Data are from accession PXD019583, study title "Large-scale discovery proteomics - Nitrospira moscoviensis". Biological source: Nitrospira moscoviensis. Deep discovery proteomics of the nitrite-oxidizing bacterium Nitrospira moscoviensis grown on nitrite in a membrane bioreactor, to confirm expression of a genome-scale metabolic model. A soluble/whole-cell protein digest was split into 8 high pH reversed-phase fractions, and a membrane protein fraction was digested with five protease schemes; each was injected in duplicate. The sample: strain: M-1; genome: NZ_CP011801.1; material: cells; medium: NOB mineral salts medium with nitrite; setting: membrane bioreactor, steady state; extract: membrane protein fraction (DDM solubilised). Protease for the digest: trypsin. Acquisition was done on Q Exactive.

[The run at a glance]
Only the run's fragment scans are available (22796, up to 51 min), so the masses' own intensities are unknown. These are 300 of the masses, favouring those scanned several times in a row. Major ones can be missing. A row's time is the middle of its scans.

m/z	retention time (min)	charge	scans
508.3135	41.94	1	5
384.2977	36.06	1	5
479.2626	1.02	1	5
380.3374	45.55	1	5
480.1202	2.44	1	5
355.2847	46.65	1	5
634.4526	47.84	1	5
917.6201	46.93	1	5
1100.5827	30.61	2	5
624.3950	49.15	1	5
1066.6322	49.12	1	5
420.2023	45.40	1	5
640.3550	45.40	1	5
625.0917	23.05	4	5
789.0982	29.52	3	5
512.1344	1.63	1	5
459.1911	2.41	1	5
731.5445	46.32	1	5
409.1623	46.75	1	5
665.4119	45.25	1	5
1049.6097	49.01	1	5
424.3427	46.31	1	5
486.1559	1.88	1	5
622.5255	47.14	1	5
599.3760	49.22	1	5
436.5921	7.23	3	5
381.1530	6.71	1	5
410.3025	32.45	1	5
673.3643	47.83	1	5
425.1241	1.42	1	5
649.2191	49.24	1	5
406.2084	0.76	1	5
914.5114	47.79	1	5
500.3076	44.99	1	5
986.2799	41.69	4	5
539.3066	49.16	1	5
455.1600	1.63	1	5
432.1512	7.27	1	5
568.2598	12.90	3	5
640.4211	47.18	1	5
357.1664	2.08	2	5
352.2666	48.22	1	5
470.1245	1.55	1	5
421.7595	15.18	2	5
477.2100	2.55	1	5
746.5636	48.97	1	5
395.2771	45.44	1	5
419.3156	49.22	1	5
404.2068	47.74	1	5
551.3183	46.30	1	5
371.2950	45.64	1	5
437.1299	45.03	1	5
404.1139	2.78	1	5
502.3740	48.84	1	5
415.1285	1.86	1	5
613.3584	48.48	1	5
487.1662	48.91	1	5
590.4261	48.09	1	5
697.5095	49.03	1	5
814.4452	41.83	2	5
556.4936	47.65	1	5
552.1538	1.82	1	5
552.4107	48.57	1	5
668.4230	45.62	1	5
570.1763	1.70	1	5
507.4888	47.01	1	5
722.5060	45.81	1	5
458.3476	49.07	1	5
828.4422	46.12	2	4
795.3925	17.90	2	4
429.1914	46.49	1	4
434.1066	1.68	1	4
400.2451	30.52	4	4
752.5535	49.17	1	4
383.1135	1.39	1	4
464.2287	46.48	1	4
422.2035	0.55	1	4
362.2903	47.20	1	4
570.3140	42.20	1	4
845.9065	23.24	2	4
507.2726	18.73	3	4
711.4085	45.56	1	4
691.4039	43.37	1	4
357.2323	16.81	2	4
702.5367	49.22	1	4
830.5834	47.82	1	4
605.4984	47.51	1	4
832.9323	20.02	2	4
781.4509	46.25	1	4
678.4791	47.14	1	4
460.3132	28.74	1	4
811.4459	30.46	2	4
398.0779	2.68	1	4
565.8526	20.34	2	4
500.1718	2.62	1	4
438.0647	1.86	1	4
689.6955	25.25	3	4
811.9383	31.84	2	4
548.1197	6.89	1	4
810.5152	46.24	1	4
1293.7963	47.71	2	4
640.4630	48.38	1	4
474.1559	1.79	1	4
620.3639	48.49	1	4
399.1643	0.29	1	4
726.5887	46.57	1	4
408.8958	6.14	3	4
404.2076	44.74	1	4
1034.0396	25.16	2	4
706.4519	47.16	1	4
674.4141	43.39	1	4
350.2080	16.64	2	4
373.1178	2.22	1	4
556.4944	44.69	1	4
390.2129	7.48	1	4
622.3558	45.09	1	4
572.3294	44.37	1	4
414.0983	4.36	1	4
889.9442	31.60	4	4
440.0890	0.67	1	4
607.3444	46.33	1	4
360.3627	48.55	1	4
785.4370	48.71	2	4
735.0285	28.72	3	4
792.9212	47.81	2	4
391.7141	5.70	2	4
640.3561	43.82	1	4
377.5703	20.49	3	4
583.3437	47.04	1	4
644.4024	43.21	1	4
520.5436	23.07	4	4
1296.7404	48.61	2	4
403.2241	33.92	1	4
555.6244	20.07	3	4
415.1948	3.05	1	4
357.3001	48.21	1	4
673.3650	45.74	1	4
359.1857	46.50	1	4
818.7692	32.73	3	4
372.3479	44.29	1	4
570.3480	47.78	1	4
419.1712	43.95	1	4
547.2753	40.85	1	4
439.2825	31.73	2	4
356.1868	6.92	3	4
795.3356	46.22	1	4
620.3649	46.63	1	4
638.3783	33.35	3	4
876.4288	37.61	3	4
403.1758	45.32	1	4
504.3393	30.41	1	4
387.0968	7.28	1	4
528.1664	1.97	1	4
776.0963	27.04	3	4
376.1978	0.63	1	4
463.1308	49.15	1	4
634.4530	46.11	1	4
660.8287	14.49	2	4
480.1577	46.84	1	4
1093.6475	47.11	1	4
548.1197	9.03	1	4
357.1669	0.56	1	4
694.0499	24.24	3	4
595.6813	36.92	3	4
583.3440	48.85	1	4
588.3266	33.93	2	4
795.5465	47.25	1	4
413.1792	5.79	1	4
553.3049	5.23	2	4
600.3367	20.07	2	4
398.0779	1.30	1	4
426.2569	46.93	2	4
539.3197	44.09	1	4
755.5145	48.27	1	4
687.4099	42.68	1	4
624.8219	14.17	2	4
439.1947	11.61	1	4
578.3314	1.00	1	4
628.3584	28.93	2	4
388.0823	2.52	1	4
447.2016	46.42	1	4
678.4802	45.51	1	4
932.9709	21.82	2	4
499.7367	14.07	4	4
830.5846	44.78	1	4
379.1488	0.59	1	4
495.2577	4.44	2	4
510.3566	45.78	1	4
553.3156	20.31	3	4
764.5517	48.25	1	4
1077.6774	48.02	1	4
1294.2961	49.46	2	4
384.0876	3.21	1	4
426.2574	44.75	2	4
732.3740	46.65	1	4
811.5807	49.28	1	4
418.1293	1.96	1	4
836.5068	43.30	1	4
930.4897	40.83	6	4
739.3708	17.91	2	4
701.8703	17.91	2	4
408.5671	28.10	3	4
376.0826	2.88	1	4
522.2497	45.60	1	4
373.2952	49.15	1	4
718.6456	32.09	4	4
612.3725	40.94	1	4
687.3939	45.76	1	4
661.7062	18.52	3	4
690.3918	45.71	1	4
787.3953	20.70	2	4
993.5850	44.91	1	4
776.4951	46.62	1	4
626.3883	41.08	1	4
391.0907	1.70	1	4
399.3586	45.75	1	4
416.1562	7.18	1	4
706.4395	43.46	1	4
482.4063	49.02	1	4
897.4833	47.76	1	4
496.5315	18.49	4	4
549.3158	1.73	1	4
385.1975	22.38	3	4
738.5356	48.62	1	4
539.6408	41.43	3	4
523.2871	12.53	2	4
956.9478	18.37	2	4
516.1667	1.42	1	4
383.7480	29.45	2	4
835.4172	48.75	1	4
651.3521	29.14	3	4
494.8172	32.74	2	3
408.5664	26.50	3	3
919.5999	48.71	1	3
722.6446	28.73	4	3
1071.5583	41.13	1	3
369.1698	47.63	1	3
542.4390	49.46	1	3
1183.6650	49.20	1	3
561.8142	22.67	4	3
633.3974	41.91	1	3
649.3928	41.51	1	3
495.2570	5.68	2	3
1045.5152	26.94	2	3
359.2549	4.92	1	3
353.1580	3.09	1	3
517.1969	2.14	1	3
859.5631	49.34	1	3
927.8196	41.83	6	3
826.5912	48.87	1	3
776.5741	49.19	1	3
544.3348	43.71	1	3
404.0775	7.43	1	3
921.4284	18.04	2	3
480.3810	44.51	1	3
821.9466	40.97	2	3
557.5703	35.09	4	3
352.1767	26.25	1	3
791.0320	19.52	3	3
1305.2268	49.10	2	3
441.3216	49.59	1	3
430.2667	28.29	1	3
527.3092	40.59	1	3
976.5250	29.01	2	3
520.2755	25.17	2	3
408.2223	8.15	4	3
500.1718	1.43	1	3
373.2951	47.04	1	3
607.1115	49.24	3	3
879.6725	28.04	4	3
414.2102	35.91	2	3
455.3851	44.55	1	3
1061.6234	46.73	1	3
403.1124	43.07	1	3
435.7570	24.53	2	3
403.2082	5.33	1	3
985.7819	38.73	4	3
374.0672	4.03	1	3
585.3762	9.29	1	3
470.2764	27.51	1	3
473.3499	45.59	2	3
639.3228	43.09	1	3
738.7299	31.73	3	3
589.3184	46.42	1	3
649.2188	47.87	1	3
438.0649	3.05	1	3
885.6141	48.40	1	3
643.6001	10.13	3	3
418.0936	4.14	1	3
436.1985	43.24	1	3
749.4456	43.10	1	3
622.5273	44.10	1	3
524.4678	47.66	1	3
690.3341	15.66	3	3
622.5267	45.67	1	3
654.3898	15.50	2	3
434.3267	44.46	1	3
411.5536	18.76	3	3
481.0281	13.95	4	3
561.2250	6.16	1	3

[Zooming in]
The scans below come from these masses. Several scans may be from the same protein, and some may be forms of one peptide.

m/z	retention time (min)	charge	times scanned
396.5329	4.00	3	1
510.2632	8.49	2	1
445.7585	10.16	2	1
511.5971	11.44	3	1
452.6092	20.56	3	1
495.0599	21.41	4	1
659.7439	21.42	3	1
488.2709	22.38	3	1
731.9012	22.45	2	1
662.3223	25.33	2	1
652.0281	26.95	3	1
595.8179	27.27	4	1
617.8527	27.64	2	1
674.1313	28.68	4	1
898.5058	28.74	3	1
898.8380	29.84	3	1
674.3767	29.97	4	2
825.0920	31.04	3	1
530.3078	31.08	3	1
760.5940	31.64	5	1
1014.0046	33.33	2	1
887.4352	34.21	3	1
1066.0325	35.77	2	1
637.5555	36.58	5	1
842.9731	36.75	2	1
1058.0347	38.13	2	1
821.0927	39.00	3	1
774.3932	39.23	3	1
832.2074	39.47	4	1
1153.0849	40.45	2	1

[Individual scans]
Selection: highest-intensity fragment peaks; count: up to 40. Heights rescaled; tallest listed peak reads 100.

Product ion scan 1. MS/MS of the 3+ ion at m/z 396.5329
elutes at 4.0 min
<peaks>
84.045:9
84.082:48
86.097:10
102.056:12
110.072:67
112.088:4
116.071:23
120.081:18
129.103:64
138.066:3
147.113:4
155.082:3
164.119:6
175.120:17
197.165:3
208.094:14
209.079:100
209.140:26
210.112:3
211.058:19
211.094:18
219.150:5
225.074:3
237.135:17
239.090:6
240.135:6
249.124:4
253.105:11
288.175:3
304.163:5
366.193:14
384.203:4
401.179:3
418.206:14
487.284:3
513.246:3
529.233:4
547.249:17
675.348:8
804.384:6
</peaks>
Candidates: {"HVFEKENER": "99%"}
Fragment matches: 84.045 is immonium E-H2O, 84.082 is immonium K-NH3, 102.056 is immonium E, 110.072 is immonium H, 112.088 is immonium R-NH3, 120.081 is immonium F, 175.120 is y1, 209.140 is a2, 237.135 is b2, 304.163 is y2, 366.193 is b3-H2O, 384.203 is b3, 401.179 is y3-NH3, 418.206 is y3, 513.246 is b4, 529.233 is y4-H2O, 547.249 is y4, 675.348 is y5, 804.384 is y6

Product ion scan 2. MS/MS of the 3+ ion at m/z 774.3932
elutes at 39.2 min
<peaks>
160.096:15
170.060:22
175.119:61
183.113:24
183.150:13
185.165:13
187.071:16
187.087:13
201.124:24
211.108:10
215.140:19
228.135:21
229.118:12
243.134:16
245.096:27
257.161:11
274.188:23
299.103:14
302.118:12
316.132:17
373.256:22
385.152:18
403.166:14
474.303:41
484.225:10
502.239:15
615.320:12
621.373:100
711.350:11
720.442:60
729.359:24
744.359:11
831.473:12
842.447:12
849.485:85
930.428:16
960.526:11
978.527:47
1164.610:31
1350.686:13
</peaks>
Candidates: {"LNPM[Oxidation]GTVLEGEWEEVFTVVR": "99%"}
Fragment matches: 175.119 is y1, 183.113 is int. TV-H2O, 187.071 is int. EG, 201.124 is int. TV, 211.108 is b2-NH3, 215.140 is int. LE-CO, 228.135 is b2, 229.118 is int. EV, 243.134 is int. LE, 245.096 is int. PM[Oxidation], 257.161 is y2-NH3, 274.188 is y2, 302.118 is int. PM[Oxidation]G, 316.132 is int. EW, 373.256 is y3, 403.166 is int. PM[Oxidation]GT, 474.303 is y4, 615.320 is int. PM[Oxidation]GTVL, 621.373 is y5, 711.350 is b7-H2O, 720.442 is y6, 729.359 is b7, 831.473 is y7-H2O, 842.447 is b8, 849.485 is y7, 960.526 is y8-H2O, 978.527 is y8, 1164.610 is y9

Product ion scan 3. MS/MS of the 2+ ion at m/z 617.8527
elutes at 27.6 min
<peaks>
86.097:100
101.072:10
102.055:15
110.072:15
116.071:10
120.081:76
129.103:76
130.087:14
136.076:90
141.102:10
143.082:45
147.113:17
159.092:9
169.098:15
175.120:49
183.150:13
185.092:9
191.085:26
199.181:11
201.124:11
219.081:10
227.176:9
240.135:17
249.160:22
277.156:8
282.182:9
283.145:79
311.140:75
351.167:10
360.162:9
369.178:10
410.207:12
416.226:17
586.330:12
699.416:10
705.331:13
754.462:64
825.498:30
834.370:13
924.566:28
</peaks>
Candidates: {"FYVAPALLGGAR": "90%"}
Fragment matches: 86.097 is immonium L/I, 120.081 is immonium F, 136.076 is immonium Y, 141.102 is int. AP-CO, 169.098 is int. AP, 175.120 is y1, 199.181 is int. LL-CO, 227.176 is int. LL, 240.135 is int. APA, 282.182 is int. PAL, 283.145 is a2, 311.140 is b2, 410.207 is b3, 754.462 is y8, 825.498 is y9, 924.566 is y10

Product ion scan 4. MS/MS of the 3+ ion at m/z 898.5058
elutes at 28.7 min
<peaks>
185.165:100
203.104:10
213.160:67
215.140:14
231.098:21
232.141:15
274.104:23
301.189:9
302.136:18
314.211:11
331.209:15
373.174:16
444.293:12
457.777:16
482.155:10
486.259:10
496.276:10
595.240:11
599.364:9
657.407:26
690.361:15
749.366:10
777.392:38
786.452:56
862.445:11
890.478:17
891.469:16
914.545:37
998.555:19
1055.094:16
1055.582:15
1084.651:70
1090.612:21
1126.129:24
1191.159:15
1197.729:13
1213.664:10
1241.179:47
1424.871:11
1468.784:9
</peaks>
Candidates: {"VLTEAAINGREDNLLGLKENVIVGR": "99%"}
Fragment matches: 185.165 is a2, 203.104 is int. TE-CO, 213.160 is b2, 215.140 is int. LT, 231.098 is int. TE, 232.141 is y2, 302.136 is int. TEA, 314.211 is b3, 331.209 is y3, 373.174 is int. TEAA, 444.293 is y4, 457.777 is y8++, 496.276 is b5-H2O, 599.364 is y11++, 657.407 is y6, 786.452 is y7, 890.478 is b17++, 914.545 is y8, 998.555 is y18++, 1055.094 is y19++, 1084.651 is y10, 1090.612 is y20++, 1126.129 is y21++, 1197.729 is y11, 1241.179 is y23++, 1424.871 is y13

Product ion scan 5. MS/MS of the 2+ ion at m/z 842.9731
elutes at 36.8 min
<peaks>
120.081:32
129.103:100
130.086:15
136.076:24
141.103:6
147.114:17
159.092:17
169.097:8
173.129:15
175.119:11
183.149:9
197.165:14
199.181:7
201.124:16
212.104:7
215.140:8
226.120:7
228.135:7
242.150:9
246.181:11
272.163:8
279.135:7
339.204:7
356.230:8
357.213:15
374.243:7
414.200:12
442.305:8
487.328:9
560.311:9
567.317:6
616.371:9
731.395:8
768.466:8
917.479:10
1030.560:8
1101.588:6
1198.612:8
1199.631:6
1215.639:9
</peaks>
Candidates: {"KIDINALWDELQVK": "99%"}
Fragment matches: 129.103 is y1-H2O, 130.086 is y1-NH3, 147.114 is y1, 159.092 is immonium W, 246.181 is y2, 339.204 is b3-H2O, 356.230 is y3-H2O, 357.213 is b3, 374.243 is y3, 414.200 is int. DINA, 487.328 is y4, 567.317 is b5-NH3, 616.371 is y5, 731.395 is y6, 768.466 is b7, 917.479 is y7, 1030.560 is y8, 1101.588 is y9, 1198.612 is b10, 1215.639 is y10

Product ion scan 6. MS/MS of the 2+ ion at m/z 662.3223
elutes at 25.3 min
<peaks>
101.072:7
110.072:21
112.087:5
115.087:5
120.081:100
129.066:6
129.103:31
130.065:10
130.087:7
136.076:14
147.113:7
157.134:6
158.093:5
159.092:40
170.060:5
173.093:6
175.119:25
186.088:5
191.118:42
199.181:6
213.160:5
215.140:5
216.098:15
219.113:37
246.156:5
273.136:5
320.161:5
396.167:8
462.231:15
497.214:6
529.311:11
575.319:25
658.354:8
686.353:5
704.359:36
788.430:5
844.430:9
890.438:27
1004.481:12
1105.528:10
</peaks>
Candidates: unknown

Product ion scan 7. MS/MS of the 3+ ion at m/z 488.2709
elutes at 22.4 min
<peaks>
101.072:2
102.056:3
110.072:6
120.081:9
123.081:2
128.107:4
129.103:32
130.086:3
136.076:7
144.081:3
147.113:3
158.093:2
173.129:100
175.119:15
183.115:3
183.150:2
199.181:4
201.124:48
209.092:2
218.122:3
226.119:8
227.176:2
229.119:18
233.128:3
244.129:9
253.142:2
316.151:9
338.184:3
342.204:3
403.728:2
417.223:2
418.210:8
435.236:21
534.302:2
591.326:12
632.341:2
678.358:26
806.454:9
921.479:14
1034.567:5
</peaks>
Candidates: {"SLDIIDKSGVPYR": "99%"}
Fragment matches: 136.076 is immonium Y, 158.093 is y1-NH3, 173.129 is a2, 175.119 is y1, 183.115 is b2-H2O, 199.181 is int. II-CO, 201.124 is b2, 218.122 is y3++, 227.176 is int. II, 229.119 is int. LD, 244.129 is int. DK, 316.151 is b3, 338.184 is y2, 342.204 is int. LDI, 403.728 is y7++, 417.223 is y3-H2O, 418.210 is y3-NH3, 435.236 is y3, 534.302 is y4, 591.326 is y5, 678.358 is y6, 806.454 is y7, 921.479 is y8, 1034.567 is y9

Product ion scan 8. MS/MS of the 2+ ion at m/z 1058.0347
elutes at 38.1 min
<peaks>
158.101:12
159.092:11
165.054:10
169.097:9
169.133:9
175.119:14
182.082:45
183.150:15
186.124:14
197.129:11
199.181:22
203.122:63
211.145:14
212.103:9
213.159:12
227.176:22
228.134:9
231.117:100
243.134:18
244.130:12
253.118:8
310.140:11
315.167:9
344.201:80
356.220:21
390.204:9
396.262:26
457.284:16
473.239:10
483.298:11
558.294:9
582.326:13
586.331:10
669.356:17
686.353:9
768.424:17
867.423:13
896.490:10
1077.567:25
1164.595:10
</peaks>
Candidates: {"MVLLEFSMSPLGKGESVGAY": "99%"}
Fragment matches: 182.082 is y1, 183.150 is int. PL-CO, 186.124 is int. GK, 199.181 is int. LL-CO, 203.122 is a2, 211.145 is int. PL, 213.159 is int. VL, 227.176 is int. LL, 228.134 is int. VGA, 231.117 is b2, 243.134 is int. LE, 244.130 is int. SVG, 253.118 is y2, 310.140 is y3, 315.167 is int. KGE, 344.201 is b3, 356.220 is int. LLE, 390.204 is int. LEF, 396.262 is int. PLGK, 457.284 is b4, 582.326 is int. PLGKGE, 586.331 is b5, 867.423 is y9, 1077.567 is y11, 1164.595 is y12

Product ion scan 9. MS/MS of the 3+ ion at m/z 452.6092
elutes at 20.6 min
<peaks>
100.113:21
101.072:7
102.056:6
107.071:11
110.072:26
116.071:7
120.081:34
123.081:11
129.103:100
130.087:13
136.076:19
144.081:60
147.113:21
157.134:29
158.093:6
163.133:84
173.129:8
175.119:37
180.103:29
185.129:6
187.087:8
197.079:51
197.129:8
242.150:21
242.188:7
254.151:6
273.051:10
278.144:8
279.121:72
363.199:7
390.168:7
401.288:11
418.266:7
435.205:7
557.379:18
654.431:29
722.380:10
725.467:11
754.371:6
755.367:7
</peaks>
Candidates: {"LM[Oxidation]ELKAPGVIIR": "90%"}
Fragment matches: 102.056 is immonium E, 158.093 is y1-NH3, 175.119 is y1, 197.129 is b2-CH4SO, 390.168 is b3, 401.288 is y3, 557.379 is y5, 654.431 is y6, 725.467 is y7

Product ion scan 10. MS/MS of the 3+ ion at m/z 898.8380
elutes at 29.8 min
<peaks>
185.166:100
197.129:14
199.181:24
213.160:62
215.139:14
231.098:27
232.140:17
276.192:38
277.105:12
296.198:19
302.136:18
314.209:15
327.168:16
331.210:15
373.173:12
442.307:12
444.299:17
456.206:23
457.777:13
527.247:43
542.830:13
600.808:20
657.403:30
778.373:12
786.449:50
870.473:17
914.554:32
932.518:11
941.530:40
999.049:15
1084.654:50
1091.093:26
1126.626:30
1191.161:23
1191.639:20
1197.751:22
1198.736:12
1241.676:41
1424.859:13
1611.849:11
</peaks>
Against scan 4, this peptide measures about 1.00 Da heavier. The peaks in common include scan 4's y4, y6, y7, y8, y8++, y10, y11 and y13. Shifted by that mass, divided by the ion's charge: that scan's y18++ to 999.049, y20++ to 1091.093, y21++ to 1126.626, y23++ to 1241.676.
Candidates: {"VLTEAAIN[Deamidated]GREDNLLGLKENVIVGR": "99%"}
Fragment matches: 185.166 is a2, 197.129 is int. LT-H2O, 213.160 is b2, 215.139 is int. LT, 231.098 is int. TE, 232.140 is y2, 296.198 is b3-H2O, 302.136 is int. TEA, 314.209 is b3, 331.210 is y3, 373.173 is int. TEAA, 444.299 is y4, 457.777 is y8++, 542.830 is y10++, 657.403 is y6, 786.449 is y7, 870.473 is b9, 914.554 is y8, 932.518 is y17-H2O++, 941.530 is y17++, 999.049 is y18++, 1084.654 is y10, 1091.093 is y20++, 1126.626 is y21++, 1191.161 is y22++, 1197.751 is y11, 1241.676 is y23++, 1424.859 is y13

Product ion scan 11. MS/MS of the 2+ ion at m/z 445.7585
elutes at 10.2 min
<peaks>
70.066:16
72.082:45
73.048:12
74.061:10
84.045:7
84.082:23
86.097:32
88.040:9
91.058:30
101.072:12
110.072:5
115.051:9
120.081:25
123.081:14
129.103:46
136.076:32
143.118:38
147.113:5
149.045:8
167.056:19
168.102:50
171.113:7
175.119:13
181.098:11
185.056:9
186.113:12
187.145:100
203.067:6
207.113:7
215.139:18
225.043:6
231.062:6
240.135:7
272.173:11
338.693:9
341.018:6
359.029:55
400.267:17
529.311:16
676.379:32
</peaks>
Candidates: {"TLFEKPR": "99%"}
Fragment matches: 70.066 is immonium P, 74.061 is a1, 84.045 is immonium E-H2O, 84.082 is immonium K-NH3, 86.097 is immonium L/I, 120.081 is immonium F, 175.119 is y1, 187.145 is a2, 215.139 is b2, 272.173 is y2, 338.693 is y5++, 400.267 is y3, 529.311 is y4, 676.379 is y5

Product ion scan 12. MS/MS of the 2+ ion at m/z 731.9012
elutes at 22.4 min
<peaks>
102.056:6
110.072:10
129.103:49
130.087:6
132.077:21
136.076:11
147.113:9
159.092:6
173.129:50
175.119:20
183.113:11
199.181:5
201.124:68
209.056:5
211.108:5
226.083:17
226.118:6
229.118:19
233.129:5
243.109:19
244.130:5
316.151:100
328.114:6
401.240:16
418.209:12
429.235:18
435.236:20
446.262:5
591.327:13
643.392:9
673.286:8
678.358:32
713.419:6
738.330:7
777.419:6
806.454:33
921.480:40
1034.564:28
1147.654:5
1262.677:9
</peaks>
The same neutral mass as scan 7, at another charge and at about the same time. The peaks in common include scan 7's b3, y1, y3, y5, y6, y7, y8 and y9.
Candidates: {"SLDIIDKSGVPYR": "99%"}
Fragment matches: 136.076 is immonium Y, 173.129 is a2, 175.119 is y1, 183.113 is b2-H2O, 201.124 is b2, 229.118 is int. LD, 244.130 is int. DK, 316.151 is b3, 401.240 is a4, 418.209 is y3-NH3, 429.235 is b4, 435.236 is y3, 591.327 is y5, 678.358 is y6, 806.454 is y7, 921.480 is y8, 1034.564 is y9, 1147.654 is y10, 1262.677 is y11

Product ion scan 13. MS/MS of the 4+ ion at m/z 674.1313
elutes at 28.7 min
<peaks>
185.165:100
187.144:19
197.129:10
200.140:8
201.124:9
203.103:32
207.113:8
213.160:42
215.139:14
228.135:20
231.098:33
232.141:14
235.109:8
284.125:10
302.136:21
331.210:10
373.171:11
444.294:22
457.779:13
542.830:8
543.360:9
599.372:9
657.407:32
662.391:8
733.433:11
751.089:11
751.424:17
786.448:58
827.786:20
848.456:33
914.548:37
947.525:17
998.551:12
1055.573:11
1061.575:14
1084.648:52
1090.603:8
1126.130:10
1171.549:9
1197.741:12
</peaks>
The same neutral mass as scan 4, at another charge and at about the same time. Shared peaks include that scan's y8, y8++, y10, y11, y11++, y18++, y20++ and y21++.
Candidates: {"VLTEAAINGREDNLLGLKENVIVGR": "99%"}
Fragment matches: 185.165 is a2, 187.144 is int. LT-CO, 197.129 is int. LT-H2O, 200.140 is int. IN-CO, 203.103 is int. TE-CO, 213.160 is b2, 215.139 is int. LT, 228.135 is int. IN, 231.098 is int. TE, 232.141 is y2, 284.125 is int. TEA-H2O, 302.136 is int. TEA, 331.210 is y3, 373.171 is int. TEAA, 444.294 is y4, 457.779 is y8++, 542.830 is y10++, 543.360 is y5, 599.372 is y11++, 657.407 is y6, 751.089 is y21+++, 751.424 is y21+++ 13C, 786.448 is y7, 827.786 is y23+++, 914.548 is y8, 998.551 is y18++, 1084.648 is y10, 1090.603 is y20++, 1126.130 is y21++, 1197.741 is y11

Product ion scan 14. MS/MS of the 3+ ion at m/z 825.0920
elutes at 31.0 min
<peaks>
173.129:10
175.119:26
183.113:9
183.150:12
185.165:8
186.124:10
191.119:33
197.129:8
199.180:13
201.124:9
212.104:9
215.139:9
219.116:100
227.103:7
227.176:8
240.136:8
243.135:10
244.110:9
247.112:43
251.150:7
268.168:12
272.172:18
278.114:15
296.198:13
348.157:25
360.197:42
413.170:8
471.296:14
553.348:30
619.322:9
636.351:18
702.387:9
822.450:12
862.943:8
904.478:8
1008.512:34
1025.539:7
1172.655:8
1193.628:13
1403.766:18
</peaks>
Candidates: {"M[Oxidation]VLLEFSM[Oxidation]SPLGKGESVGAYVAR": "90%"}
Fragment matches: 175.119 is y1, 183.113 is b2-CH4SO, 186.124 is int. GK, 199.180 is int. LL-CO, 215.139 is int. LE-CO, 219.116 is a2, 227.176 is int. LL, 243.135 is int. LE, 247.112 is b2, 268.168 is int. PLG, 296.198 is b3-CH4SO, 360.197 is b3, 619.322 is y6-NH3, 636.351 is y6, 702.387 is y14++, 822.450 is y8, 862.943 is y17++, 1008.512 is y10, 1193.628 is y12, 1403.766 is y14

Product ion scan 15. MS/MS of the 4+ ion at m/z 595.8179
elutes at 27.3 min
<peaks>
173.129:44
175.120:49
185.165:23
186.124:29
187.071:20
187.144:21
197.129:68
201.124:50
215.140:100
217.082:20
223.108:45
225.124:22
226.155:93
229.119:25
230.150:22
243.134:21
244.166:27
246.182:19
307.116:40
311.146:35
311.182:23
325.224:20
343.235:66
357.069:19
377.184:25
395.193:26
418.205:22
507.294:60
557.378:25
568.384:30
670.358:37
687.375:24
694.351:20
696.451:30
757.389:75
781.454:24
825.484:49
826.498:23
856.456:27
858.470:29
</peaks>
Candidates: {"KPKEQAVISEIDGEVSYGGFVK": "90%"}
Fragment matches: 197.129 is y3++, 226.155 is b2, 246.182 is y2, 507.294 is y5, 670.358 is y6, 757.389 is y7, 781.454 is b7, 856.456 is y8

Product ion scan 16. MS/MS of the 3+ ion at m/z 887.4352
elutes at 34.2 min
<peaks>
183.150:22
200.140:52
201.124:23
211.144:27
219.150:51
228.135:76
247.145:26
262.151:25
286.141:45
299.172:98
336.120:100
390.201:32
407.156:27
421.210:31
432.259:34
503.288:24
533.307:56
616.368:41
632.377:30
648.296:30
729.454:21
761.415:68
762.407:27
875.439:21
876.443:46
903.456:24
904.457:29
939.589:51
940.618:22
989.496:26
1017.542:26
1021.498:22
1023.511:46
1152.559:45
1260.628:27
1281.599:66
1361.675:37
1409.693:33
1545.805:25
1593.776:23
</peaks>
Candidates: {"VAYGDIVEGVTM[Oxidation]KEEFDEVTGLSR": "99%"}
Fragment matches: 262.151 is y2, 286.141 is int. GDI, 336.120 is int. YGD, 407.156 is int. AYGD, 432.259 is y4, 533.307 is y5, 632.377 is y6, 761.415 is y7, 876.443 is y8, 904.457 is b9, 989.496 is y18-CH4SO++, 1021.498 is y18++, 1023.511 is y9, 1152.559 is y10, 1281.599 is y11, 1361.675 is b13-H2O, 1409.693 is y12, 1593.776 is y14-CH4SO

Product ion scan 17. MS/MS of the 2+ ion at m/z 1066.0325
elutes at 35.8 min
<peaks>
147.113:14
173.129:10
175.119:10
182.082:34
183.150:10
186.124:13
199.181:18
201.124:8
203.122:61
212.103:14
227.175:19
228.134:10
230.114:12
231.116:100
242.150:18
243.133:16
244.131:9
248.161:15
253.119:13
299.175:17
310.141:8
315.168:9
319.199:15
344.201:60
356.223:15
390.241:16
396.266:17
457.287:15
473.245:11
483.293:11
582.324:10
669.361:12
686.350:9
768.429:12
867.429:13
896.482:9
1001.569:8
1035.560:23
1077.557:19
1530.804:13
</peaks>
Compared with scan 8, this peptide measures about 16.00 Da heavier. Recurring here: that scan's b2, b3, b4, y1, y2, y3, y9 and y11.
Candidates: {"MVLLEFSM[Oxidation]SPLGKGESVGAY": "90%"}
Fragment matches: 182.082 is y1, 186.124 is int. GK, 199.181 is int. LL-CO, 203.122 is a2, 227.175 is int. LL, 228.134 is int. VGA, 231.116 is b2, 243.133 is int. LE, 244.131 is int. SVG, 253.119 is y2, 310.141 is y3, 315.168 is int. KGE, 344.201 is b3, 457.287 is b4, 582.324 is int. PLGKGE, 867.429 is y9, 1077.557 is y11

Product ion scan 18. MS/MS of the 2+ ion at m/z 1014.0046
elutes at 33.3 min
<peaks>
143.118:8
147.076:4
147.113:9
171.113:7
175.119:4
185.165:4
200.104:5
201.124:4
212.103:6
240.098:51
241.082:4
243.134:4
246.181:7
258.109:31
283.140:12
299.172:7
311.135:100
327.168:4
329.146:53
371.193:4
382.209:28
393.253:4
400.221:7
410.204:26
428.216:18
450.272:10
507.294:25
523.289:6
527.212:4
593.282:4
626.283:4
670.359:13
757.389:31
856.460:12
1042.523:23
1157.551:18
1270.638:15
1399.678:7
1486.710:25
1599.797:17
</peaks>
Compared with scan 15, the neutral mass is about 353.25 Da lighter. The peaks in common include that scan's y2, y5, y6, y7 and y8. Shifted by that mass: scan 15's b7 to 428.216 (b4 here).
Candidates: {"EQAVISEIDGEVSYGGFVK": "99%"}
Fragment matches: 143.118 is int. AV-CO, 147.113 is y1, 171.113 is int. AV, 200.104 is int. QA, 201.124 is int. IS, 240.098 is b2-H2O, 241.082 is b2-NH3, 243.134 is int. EI, 246.181 is y2, 258.109 is b2, 299.172 is int. QAV, 311.135 is b3-H2O, 329.146 is b3, 393.253 is y3, 400.221 is a4, 410.204 is b4-H2O, 428.216 is b4, 450.272 is y4, 507.294 is y5, 523.289 is b5-H2O, 670.359 is y6, 757.389 is y7, 856.460 is y8, 1157.551 is y11, 1399.678 is y13, 1486.710 is y14, 1599.797 is y15

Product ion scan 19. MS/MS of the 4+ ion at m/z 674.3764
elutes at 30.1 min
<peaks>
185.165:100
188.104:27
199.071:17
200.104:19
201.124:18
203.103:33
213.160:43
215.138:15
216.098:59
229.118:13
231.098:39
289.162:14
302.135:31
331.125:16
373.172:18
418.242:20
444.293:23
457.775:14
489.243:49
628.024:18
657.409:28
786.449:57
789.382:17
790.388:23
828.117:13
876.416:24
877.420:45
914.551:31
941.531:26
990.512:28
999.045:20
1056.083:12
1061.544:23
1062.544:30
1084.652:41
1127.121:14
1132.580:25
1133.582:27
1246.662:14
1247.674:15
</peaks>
Same neutral mass as scan 10, at another charge and at about the same time. Shared peaks include scan 10's y4, y6, y7, y8, y8++, y10, y17++ and y18++.
Candidates: {"VLTEAAIN[Deamidated]GREDNLLGLKENVIVGR": "85%", "another sequence or form": "15%"}
Fragment matches: 185.165 is a2, 201.124 is int. IN[Deamidated]-CO, 203.103 is int. TE-CO, 213.160 is b2, 215.138 is int. LT, 229.118 is int. IN[Deamidated], 231.098 is int. TE, 302.135 is int. TEA, 373.172 is int. TEAA, 444.293 is y4, 457.775 is y8++, 628.024 is y17+++, 657.409 is y6, 786.449 is y7, 828.117 is y23+++, 914.551 is y8, 941.531 is y17++, 999.045 is y18++, 1084.652 is y10

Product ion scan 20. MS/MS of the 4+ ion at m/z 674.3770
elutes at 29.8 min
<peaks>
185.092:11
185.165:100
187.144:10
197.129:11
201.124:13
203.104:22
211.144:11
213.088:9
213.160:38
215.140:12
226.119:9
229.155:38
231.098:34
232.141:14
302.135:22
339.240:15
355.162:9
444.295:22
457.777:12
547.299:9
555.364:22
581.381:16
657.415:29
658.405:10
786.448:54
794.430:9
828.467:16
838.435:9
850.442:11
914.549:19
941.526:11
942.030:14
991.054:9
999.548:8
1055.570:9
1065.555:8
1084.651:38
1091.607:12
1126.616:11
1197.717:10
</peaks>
The same precursor as scan 19 and at about the same time. Shared peaks include scan 19's b2, y4, y6, y7, y8, y8++, y10 and y17++.
Candidates: {"VLTEAAIN[Deamidated]GREDNLLGLKENVIVGR": "80%", "VLTEAAINGREDN[Deamidated]LLGLKENVIVGR": "10%"}
Positional isomers that this scan does not fully resolve.
Fragment matches for the leading candidate: 185.165 is a2, 187.144 is int. LT-CO, 197.129 is int. LT-H2O, 203.104 is int. TE-CO, 213.088 is int. TE-H2O, 213.160 is b2, 215.140 is int. LT, 231.098 is int. TE, 232.141 is y2, 302.135 is int. TEA, 444.295 is y4, 457.777 is y8++, 657.415 is y6, 786.448 is y7, 794.430 is y22+++, 914.549 is y8, 941.526 is y17++, 942.030 is y17++ 13C, 1055.570 is y19++, 1084.651 is y10, 1126.616 is y21++, 1197.717 is y11

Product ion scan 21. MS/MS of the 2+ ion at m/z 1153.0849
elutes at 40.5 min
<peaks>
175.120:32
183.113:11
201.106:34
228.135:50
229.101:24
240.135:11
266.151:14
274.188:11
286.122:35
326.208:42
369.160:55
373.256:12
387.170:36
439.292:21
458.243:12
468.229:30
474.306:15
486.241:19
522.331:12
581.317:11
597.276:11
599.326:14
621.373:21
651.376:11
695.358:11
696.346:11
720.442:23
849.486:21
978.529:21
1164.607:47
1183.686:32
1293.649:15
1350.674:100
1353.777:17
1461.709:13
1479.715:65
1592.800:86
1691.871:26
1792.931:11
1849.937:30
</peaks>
Compared with scan 2, this peptide measures about 16.00 Da lighter. Recurring here: scan 2's y2, y3, y4, y5, y6, y7, y8 and y9.
Candidates: {"LNPMGTVLEGEWEEVFTVVR": "99%"}
Fragment matches: 175.120 is y1, 201.106 is int. PM-CO, 228.135 is b2, 229.101 is int. PM, 274.188 is y2, 286.122 is int. PMG, 373.256 is y3, 387.170 is int. PMGT, 474.306 is y4, 486.241 is int. PMGTV, 597.276 is b6-NH3, 599.326 is int. PMGTVL, 621.373 is y5, 695.358 is b7-H2O, 696.346 is b7-NH3, 720.442 is y6, 849.486 is y7, 978.529 is y8, 1164.607 is y9, 1293.649 is y10, 1350.674 is y11, 1461.709 is y12-H2O, 1479.715 is y12, 1592.800 is y13, 1691.871 is y14, 1792.931 is y15, 1849.937 is y16

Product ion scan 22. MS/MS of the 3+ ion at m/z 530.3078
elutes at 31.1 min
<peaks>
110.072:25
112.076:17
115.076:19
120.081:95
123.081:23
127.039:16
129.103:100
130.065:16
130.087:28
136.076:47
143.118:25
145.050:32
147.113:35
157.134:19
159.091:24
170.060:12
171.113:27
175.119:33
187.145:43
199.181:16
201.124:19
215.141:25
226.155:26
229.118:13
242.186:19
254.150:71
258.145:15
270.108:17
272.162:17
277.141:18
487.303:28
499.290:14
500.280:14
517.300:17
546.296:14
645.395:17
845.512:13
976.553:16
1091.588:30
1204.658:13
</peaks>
Candidates: {"IGTLLDMSLKQLEK": "99%"}
Fragment matches: 129.103 is y1-H2O, 130.087 is y1-NH3, 143.118 is a2, 147.113 is y1, 171.113 is b2, 254.150 is b3-H2O, 258.145 is y2-H2O, 272.162 is b3, 499.290 is y4-H2O, 500.280 is y4-NH3, 517.300 is y4, 546.296 is y9++, 645.395 is y5, 845.512 is y7, 976.553 is y8, 1091.588 is y9, 1204.658 is y10

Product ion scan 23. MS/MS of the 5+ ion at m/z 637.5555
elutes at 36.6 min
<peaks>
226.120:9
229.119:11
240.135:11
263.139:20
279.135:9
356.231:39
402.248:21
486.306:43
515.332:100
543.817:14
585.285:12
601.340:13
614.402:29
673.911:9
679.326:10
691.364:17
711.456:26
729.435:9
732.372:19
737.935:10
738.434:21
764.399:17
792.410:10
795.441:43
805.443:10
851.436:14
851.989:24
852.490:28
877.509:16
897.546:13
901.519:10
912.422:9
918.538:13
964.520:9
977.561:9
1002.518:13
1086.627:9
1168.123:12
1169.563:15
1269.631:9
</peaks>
Candidates: {"LVEKERPEVWDVLDEVIREHPVLLNR via the M+1 peak": "90%"}
Fragment matches: 229.119 is int. VE, 356.231 is y6++, 402.248 is y3, 515.332 is y4, 614.402 is y5, 691.364 is b11++, 711.456 is y6, 737.935 is y12++, 738.434 is y12++ 13C, 795.441 is y13++, 851.989 is y14++, 852.490 is b7, 901.519 is y15++, 964.520 is b8-NH3, 977.561 is y8, 1168.123 is b19++

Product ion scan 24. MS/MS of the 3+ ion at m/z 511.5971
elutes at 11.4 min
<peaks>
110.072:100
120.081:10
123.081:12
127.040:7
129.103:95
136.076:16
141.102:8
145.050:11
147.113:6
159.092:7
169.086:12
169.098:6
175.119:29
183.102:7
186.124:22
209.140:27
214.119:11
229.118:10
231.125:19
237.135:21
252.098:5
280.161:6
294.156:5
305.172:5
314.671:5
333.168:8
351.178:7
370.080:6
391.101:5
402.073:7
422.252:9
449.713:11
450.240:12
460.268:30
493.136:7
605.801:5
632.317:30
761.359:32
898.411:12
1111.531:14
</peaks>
Candidates: {"GKHVNVHEGDWVR": "99%"}
Fragment matches: 110.072 is immonium H, 159.092 is immonium W, 169.098 is b2-NH3, 175.119 is y1, 186.124 is b2, 209.140 is int. HV-CO, 214.119 is int. VN, 237.135 is int. HV, 305.172 is b3-H2O, 351.178 is int. HVN, 422.252 is b4, 449.713 is y7++, 460.268 is y3, 605.801 is y10++, 632.317 is y5, 761.359 is y6, 898.411 is y7, 1111.531 is y9

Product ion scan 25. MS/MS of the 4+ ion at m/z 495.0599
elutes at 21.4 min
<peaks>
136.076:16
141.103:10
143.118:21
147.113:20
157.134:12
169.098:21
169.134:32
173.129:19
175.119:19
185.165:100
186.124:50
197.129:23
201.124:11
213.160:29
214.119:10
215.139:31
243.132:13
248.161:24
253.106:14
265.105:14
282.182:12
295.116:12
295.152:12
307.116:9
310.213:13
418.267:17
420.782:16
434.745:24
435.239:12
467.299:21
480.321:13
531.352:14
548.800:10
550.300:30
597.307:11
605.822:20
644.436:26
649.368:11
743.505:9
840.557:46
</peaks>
Candidates: {"VLESGGKPALGKPVLLGITK": "90%"}
Fragment matches: 147.113 is y1, 185.165 is a2, 201.124 is y4-NH3++, 213.160 is b2, 248.161 is y2, 282.182 is int. PAL, 310.213 is int. PVL, 418.267 is y4, 420.782 is y8++, 467.299 is int. PALGK, 480.321 is int. PVLLG, 531.352 is y5, 644.436 is y6, 743.505 is y7, 840.557 is y8

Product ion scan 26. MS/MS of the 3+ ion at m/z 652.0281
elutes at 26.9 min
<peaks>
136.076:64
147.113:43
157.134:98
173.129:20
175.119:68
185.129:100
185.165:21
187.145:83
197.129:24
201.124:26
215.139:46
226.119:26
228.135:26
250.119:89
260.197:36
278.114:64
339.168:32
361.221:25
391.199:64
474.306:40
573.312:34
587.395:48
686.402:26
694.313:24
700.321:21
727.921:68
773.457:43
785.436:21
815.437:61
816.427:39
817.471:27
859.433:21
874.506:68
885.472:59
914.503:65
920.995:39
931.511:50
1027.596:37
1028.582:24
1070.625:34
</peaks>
Candidates: {"LAAEDIRDPVTGEIIVSR": "99%"}
Fragment matches: 157.134 is a2, 175.119 is y1, 185.129 is b2, 361.221 is y3, 474.306 is y4, 587.395 is y5, 727.921 is y13++, 773.457 is y7, 785.436 is y14++, 874.506 is y8, 885.472 is y16++, 920.995 is y17++, 1070.625 is y10
Another precursor seems to contribute: NYLVELGVGANR, charge 2, m/z 652.85; its peaks: 278.114 is b2, 391.199 is b3, 573.312 is y6, 686.402 is y7, 815.437 is y8, 914.503 is y9, 1027.596 is y10

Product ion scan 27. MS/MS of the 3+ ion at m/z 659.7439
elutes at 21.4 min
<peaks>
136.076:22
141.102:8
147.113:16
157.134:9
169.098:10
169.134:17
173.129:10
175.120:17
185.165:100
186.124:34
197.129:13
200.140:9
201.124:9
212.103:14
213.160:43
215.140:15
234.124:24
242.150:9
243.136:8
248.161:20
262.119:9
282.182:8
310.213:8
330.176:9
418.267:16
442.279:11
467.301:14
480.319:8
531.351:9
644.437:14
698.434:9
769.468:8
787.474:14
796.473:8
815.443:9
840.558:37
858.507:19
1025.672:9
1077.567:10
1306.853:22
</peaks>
The same neutral mass as scan 25, in a different charge state and at about the same time. Shared peaks include that scan's b2, y1, y2, y4, y5, y6 and y8.
Candidates: {"VLESGGKPALGKPVLLGITK": "90%"}
Fragment matches: 141.102 is int. PA-CO, 147.113 is y1, 169.098 is int. PA, 169.134 is int. PV-CO, 185.165 is a2, 186.124 is int. GK, 197.129 is int. PV, 201.124 is y4-NH3++, 213.160 is b2, 215.140 is int. IT, 242.150 is int. ALG, 243.136 is int. LE, 248.161 is y2, 282.182 is int. PAL, 310.213 is int. PVL, 330.176 is int. SGGK, 418.267 is y4, 467.301 is int. PALGK, 480.319 is int. PVLLG, 531.351 is y5, 644.437 is y6, 840.558 is y8, 1025.672 is y10, 1306.853 is y13

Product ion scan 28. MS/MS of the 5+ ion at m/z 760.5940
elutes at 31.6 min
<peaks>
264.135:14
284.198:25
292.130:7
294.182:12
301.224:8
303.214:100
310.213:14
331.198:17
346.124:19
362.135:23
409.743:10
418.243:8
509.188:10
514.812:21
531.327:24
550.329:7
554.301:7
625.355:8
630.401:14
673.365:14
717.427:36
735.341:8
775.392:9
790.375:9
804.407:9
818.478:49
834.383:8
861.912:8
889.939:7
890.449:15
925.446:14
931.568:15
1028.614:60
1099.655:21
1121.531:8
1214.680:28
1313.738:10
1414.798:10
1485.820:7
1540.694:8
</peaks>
Candidates: {"GILQYSEEPIVSIDQKGDDHSATVDAPLTSVIDKR via the M+2 peak": "85%", "another sequence or form": "15%"}
Fragment matches: 264.135 is int. QY-CO, 284.198 is b3, 292.130 is int. QY, 303.214 is y2, 310.213 is int. PIV, 346.124 is int. SEE, 409.743 is y7++, 418.243 is y3, 509.188 is int. YSEE, 514.812 is y9++, 531.327 is y4, 550.329 is y10++, 625.355 is int. PIVSID, 630.401 is y5, 717.427 is y6, 818.478 is y7, 931.568 is y8, 1028.614 is y9, 1099.655 is y10, 1214.680 is y11, 1313.738 is y12, 1414.798 is y13, 1485.820 is y14

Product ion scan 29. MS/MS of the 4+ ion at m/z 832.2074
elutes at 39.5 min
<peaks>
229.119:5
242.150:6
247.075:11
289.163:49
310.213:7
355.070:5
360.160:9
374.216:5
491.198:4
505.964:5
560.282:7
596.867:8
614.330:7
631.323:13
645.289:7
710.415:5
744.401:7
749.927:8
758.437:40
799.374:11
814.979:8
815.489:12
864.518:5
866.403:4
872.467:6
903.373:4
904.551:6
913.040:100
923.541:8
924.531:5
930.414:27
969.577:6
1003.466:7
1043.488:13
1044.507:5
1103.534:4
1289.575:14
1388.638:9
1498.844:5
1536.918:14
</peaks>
Candidates: {"SGNKPEWMIMDVIPVLPPELRPLVPLDGGR": "90%"}
Fragment matches: 229.119 is int. LD, 247.075 is int. MD, 289.163 is y3, 310.213 is int. VIP, 360.160 is int. IMD, 491.198 is int. MIMD, 505.964 is y14+++, 596.867 is y11++, 614.330 is y6, 645.289 is b11++, 749.927 is y14-NH3++, 758.437 is y14++, 799.374 is b7, 814.979 is y15++, 864.518 is y16++, 913.040 is y17++, 923.541 is y9, 930.414 is b8, 969.577 is y18++, 1043.488 is b9, 1289.575 is b11, 1388.638 is b12, 1498.844 is y14-NH3

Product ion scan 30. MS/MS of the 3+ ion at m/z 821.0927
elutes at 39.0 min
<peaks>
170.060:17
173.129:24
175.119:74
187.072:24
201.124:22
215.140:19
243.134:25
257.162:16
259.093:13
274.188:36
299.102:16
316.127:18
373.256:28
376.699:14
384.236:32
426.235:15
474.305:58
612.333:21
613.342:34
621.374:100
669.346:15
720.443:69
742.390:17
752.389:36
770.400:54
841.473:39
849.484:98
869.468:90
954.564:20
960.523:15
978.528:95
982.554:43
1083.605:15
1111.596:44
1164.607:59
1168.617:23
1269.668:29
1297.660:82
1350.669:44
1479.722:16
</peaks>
Against scan 21, the neutral mass is about 156.10 Da heavier. Shared peaks include that scan's y4, y5, y6, y7, y8, y9, y11 and y12. Shifted by that mass: scan 21's b2 to 384.236 (b3 here).
Candidates: {"RLNPMGTVLEGEWEEVFTVVR": "99%"}
Fragment matches: 173.129 is int. TV-CO, 175.119 is y1, 187.072 is int. EG, 201.124 is int. TV, 215.140 is int. LE-CO, 243.134 is int. LE, 257.162 is y2-NH3, 259.093 is int. EE, 274.188 is y2, 316.127 is int. EW, 373.256 is y3, 376.699 is b7-H2O++, 384.236 is b3, 426.235 is b8-H2O++, 474.305 is y4, 612.333 is b5, 621.374 is y5, 669.346 is b6, 720.443 is y6, 752.389 is b7-H2O, 770.400 is b7, 841.473 is a8, 849.484 is y7, 869.468 is b8, 954.564 is a9, 960.523 is y8-H2O, 978.528 is y8, 982.554 is b9, 1083.605 is a10, 1111.596 is b10, 1164.607 is y9, 1168.617 is b11, 1269.668 is a12, 1297.660 is b12, 1350.669 is y11, 1479.722 is y12

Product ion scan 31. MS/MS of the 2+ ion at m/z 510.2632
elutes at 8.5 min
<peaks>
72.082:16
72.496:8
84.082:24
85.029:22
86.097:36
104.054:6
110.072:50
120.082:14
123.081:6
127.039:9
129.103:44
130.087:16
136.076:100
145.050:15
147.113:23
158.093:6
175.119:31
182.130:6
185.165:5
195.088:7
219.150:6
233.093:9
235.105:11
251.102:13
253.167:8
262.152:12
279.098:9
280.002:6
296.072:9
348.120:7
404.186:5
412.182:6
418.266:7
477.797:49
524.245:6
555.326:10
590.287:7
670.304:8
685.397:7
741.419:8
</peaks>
Candidates: {"YDSVHGTLK": "99%"}
Fragment matches: 72.082 is immonium V, 84.082 is immonium K-NH3, 86.097 is immonium L/I, 110.072 is immonium H, 129.103 is y1-H2O, 130.087 is y1-NH3, 136.076 is immonium Y, 147.113 is y1, 195.088 is int. HG, 251.102 is a2, 279.098 is b2, 348.120 is b3-H2O, 418.266 is y4, 555.326 is y5, 741.419 is y7

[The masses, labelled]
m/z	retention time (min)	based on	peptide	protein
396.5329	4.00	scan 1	HVFEKENER	rpoC
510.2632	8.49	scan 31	YDSVHGTLK	gapA
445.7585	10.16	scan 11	TLFEKPR	rpoC
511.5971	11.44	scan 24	GKHVNVHEGDWVR	rpoC
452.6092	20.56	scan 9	LM[Oxidation]ELKAPGVIIR	rpoC
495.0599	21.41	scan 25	VLESGGKPALGKPVLLGITK	rpoC
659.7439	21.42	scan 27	VLESGGKPALGKPVLLGITK	rpoC
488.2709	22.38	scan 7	SLDIIDKSGVPYR	Thiamine-binding protein domain-containing protein (A0A0K2GB19)
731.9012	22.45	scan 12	SLDIIDKSGVPYR	Thiamine-binding protein domain-containing protein (A0A0K2GB19)
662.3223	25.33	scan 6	unknown	-
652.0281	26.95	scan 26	LAAEDIRDPVTGEIIVSR	rpoC
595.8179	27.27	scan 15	KPKEQAVISEIDGEVSYGGFVK	rpoC
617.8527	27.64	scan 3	FYVAPALLGGAR	ribD
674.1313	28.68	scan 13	VLTEAAINGREDNLLGLKENVIVGR	rpoC
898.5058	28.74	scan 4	VLTEAAINGREDNLLGLKENVIVGR	rpoC
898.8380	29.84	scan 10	VLTEAAIN[Deamidated]GREDNLLGLKENVIVGR	rpoC
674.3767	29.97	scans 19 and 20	VLTEAAIN[Deamidated]GREDNLLGLKENVIVGR	rpoC
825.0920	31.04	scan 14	M[Oxidation]VLLEFSM[Oxidation]SPLGKGESVGAYVAR	Thiamine-binding protein domain-containing protein (A0A0K2GB19)
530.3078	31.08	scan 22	IGTLLDMSLKQLEK	rpoC
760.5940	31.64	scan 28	GILQYSEEPIVSIDQKGDDHSATVDAPLTSVIDKR via the M+2 peak	gapA
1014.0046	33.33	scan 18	EQAVISEIDGEVSYGGFVK	rpoC
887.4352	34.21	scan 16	VAYGDIVEGVTM[Oxidation]KEEFDEVTGLSR	rpoC
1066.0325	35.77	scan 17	MVLLEFSM[Oxidation]SPLGKGESVGAY	Thiamine-binding protein domain-containing protein (A0A0K2GB19)
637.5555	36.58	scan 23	LVEKERPEVWDVLDEVIREHPVLLNR via the M+1 peak	rpoC
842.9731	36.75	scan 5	KIDINALWDELQVK	rpoC
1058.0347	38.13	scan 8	MVLLEFSMSPLGKGESVGAY	Thiamine-binding protein domain-containing protein (A0A0K2GB19)
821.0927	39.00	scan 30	RLNPMGTVLEGEWEEVFTVVR	Thiamine-binding protein domain-containing protein (A0A0K2GB19)
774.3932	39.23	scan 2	LNPM[Oxidation]GTVLEGEWEEVFTVVR	Thiamine-binding protein domain-containing protein (A0A0K2GB19)
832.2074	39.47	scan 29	SGNKPEWMIMDVIPVLPPELRPLVPLDGGR	rpoC
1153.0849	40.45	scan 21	LNPMGTVLEGEWEEVFTVVR	Thiamine-binding protein domain-containing protein (A0A0K2GB19)

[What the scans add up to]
- Scans 1, 4, 5, 9, 10, 11, 13, 15, 16, 18, 19, 20, 22, 23, 24, 25, 26, 27 and 29: 14 peptides of DNA-directed RNA polymerase subunit beta' (rpoC, A0A0K2G9J9). These scans cover residues 6-12, 124-137, 192-205, 231-260, 283-294, 401-426, 825-842, 1029-1052, 1139-1160, 1182-1194, 1272-1300 and 1320-1344 of its 1395 residues.
- Scans 2, 7, 8, 12, 14, 17, 21 and 30: 5 peptides of Thiamine-binding protein domain-containing protein (NITMOv2_1746, A0A0K2GB19). These scans cover residues 1-56 of its 102 residues.
- Scans 28 and 31: 2 peptides of Glyceraldehyde-3-phosphate dehydrogenase (gapA, A0A0K2G8Y1). These scans cover residues 47-55 and 271-305 of its 337 residues.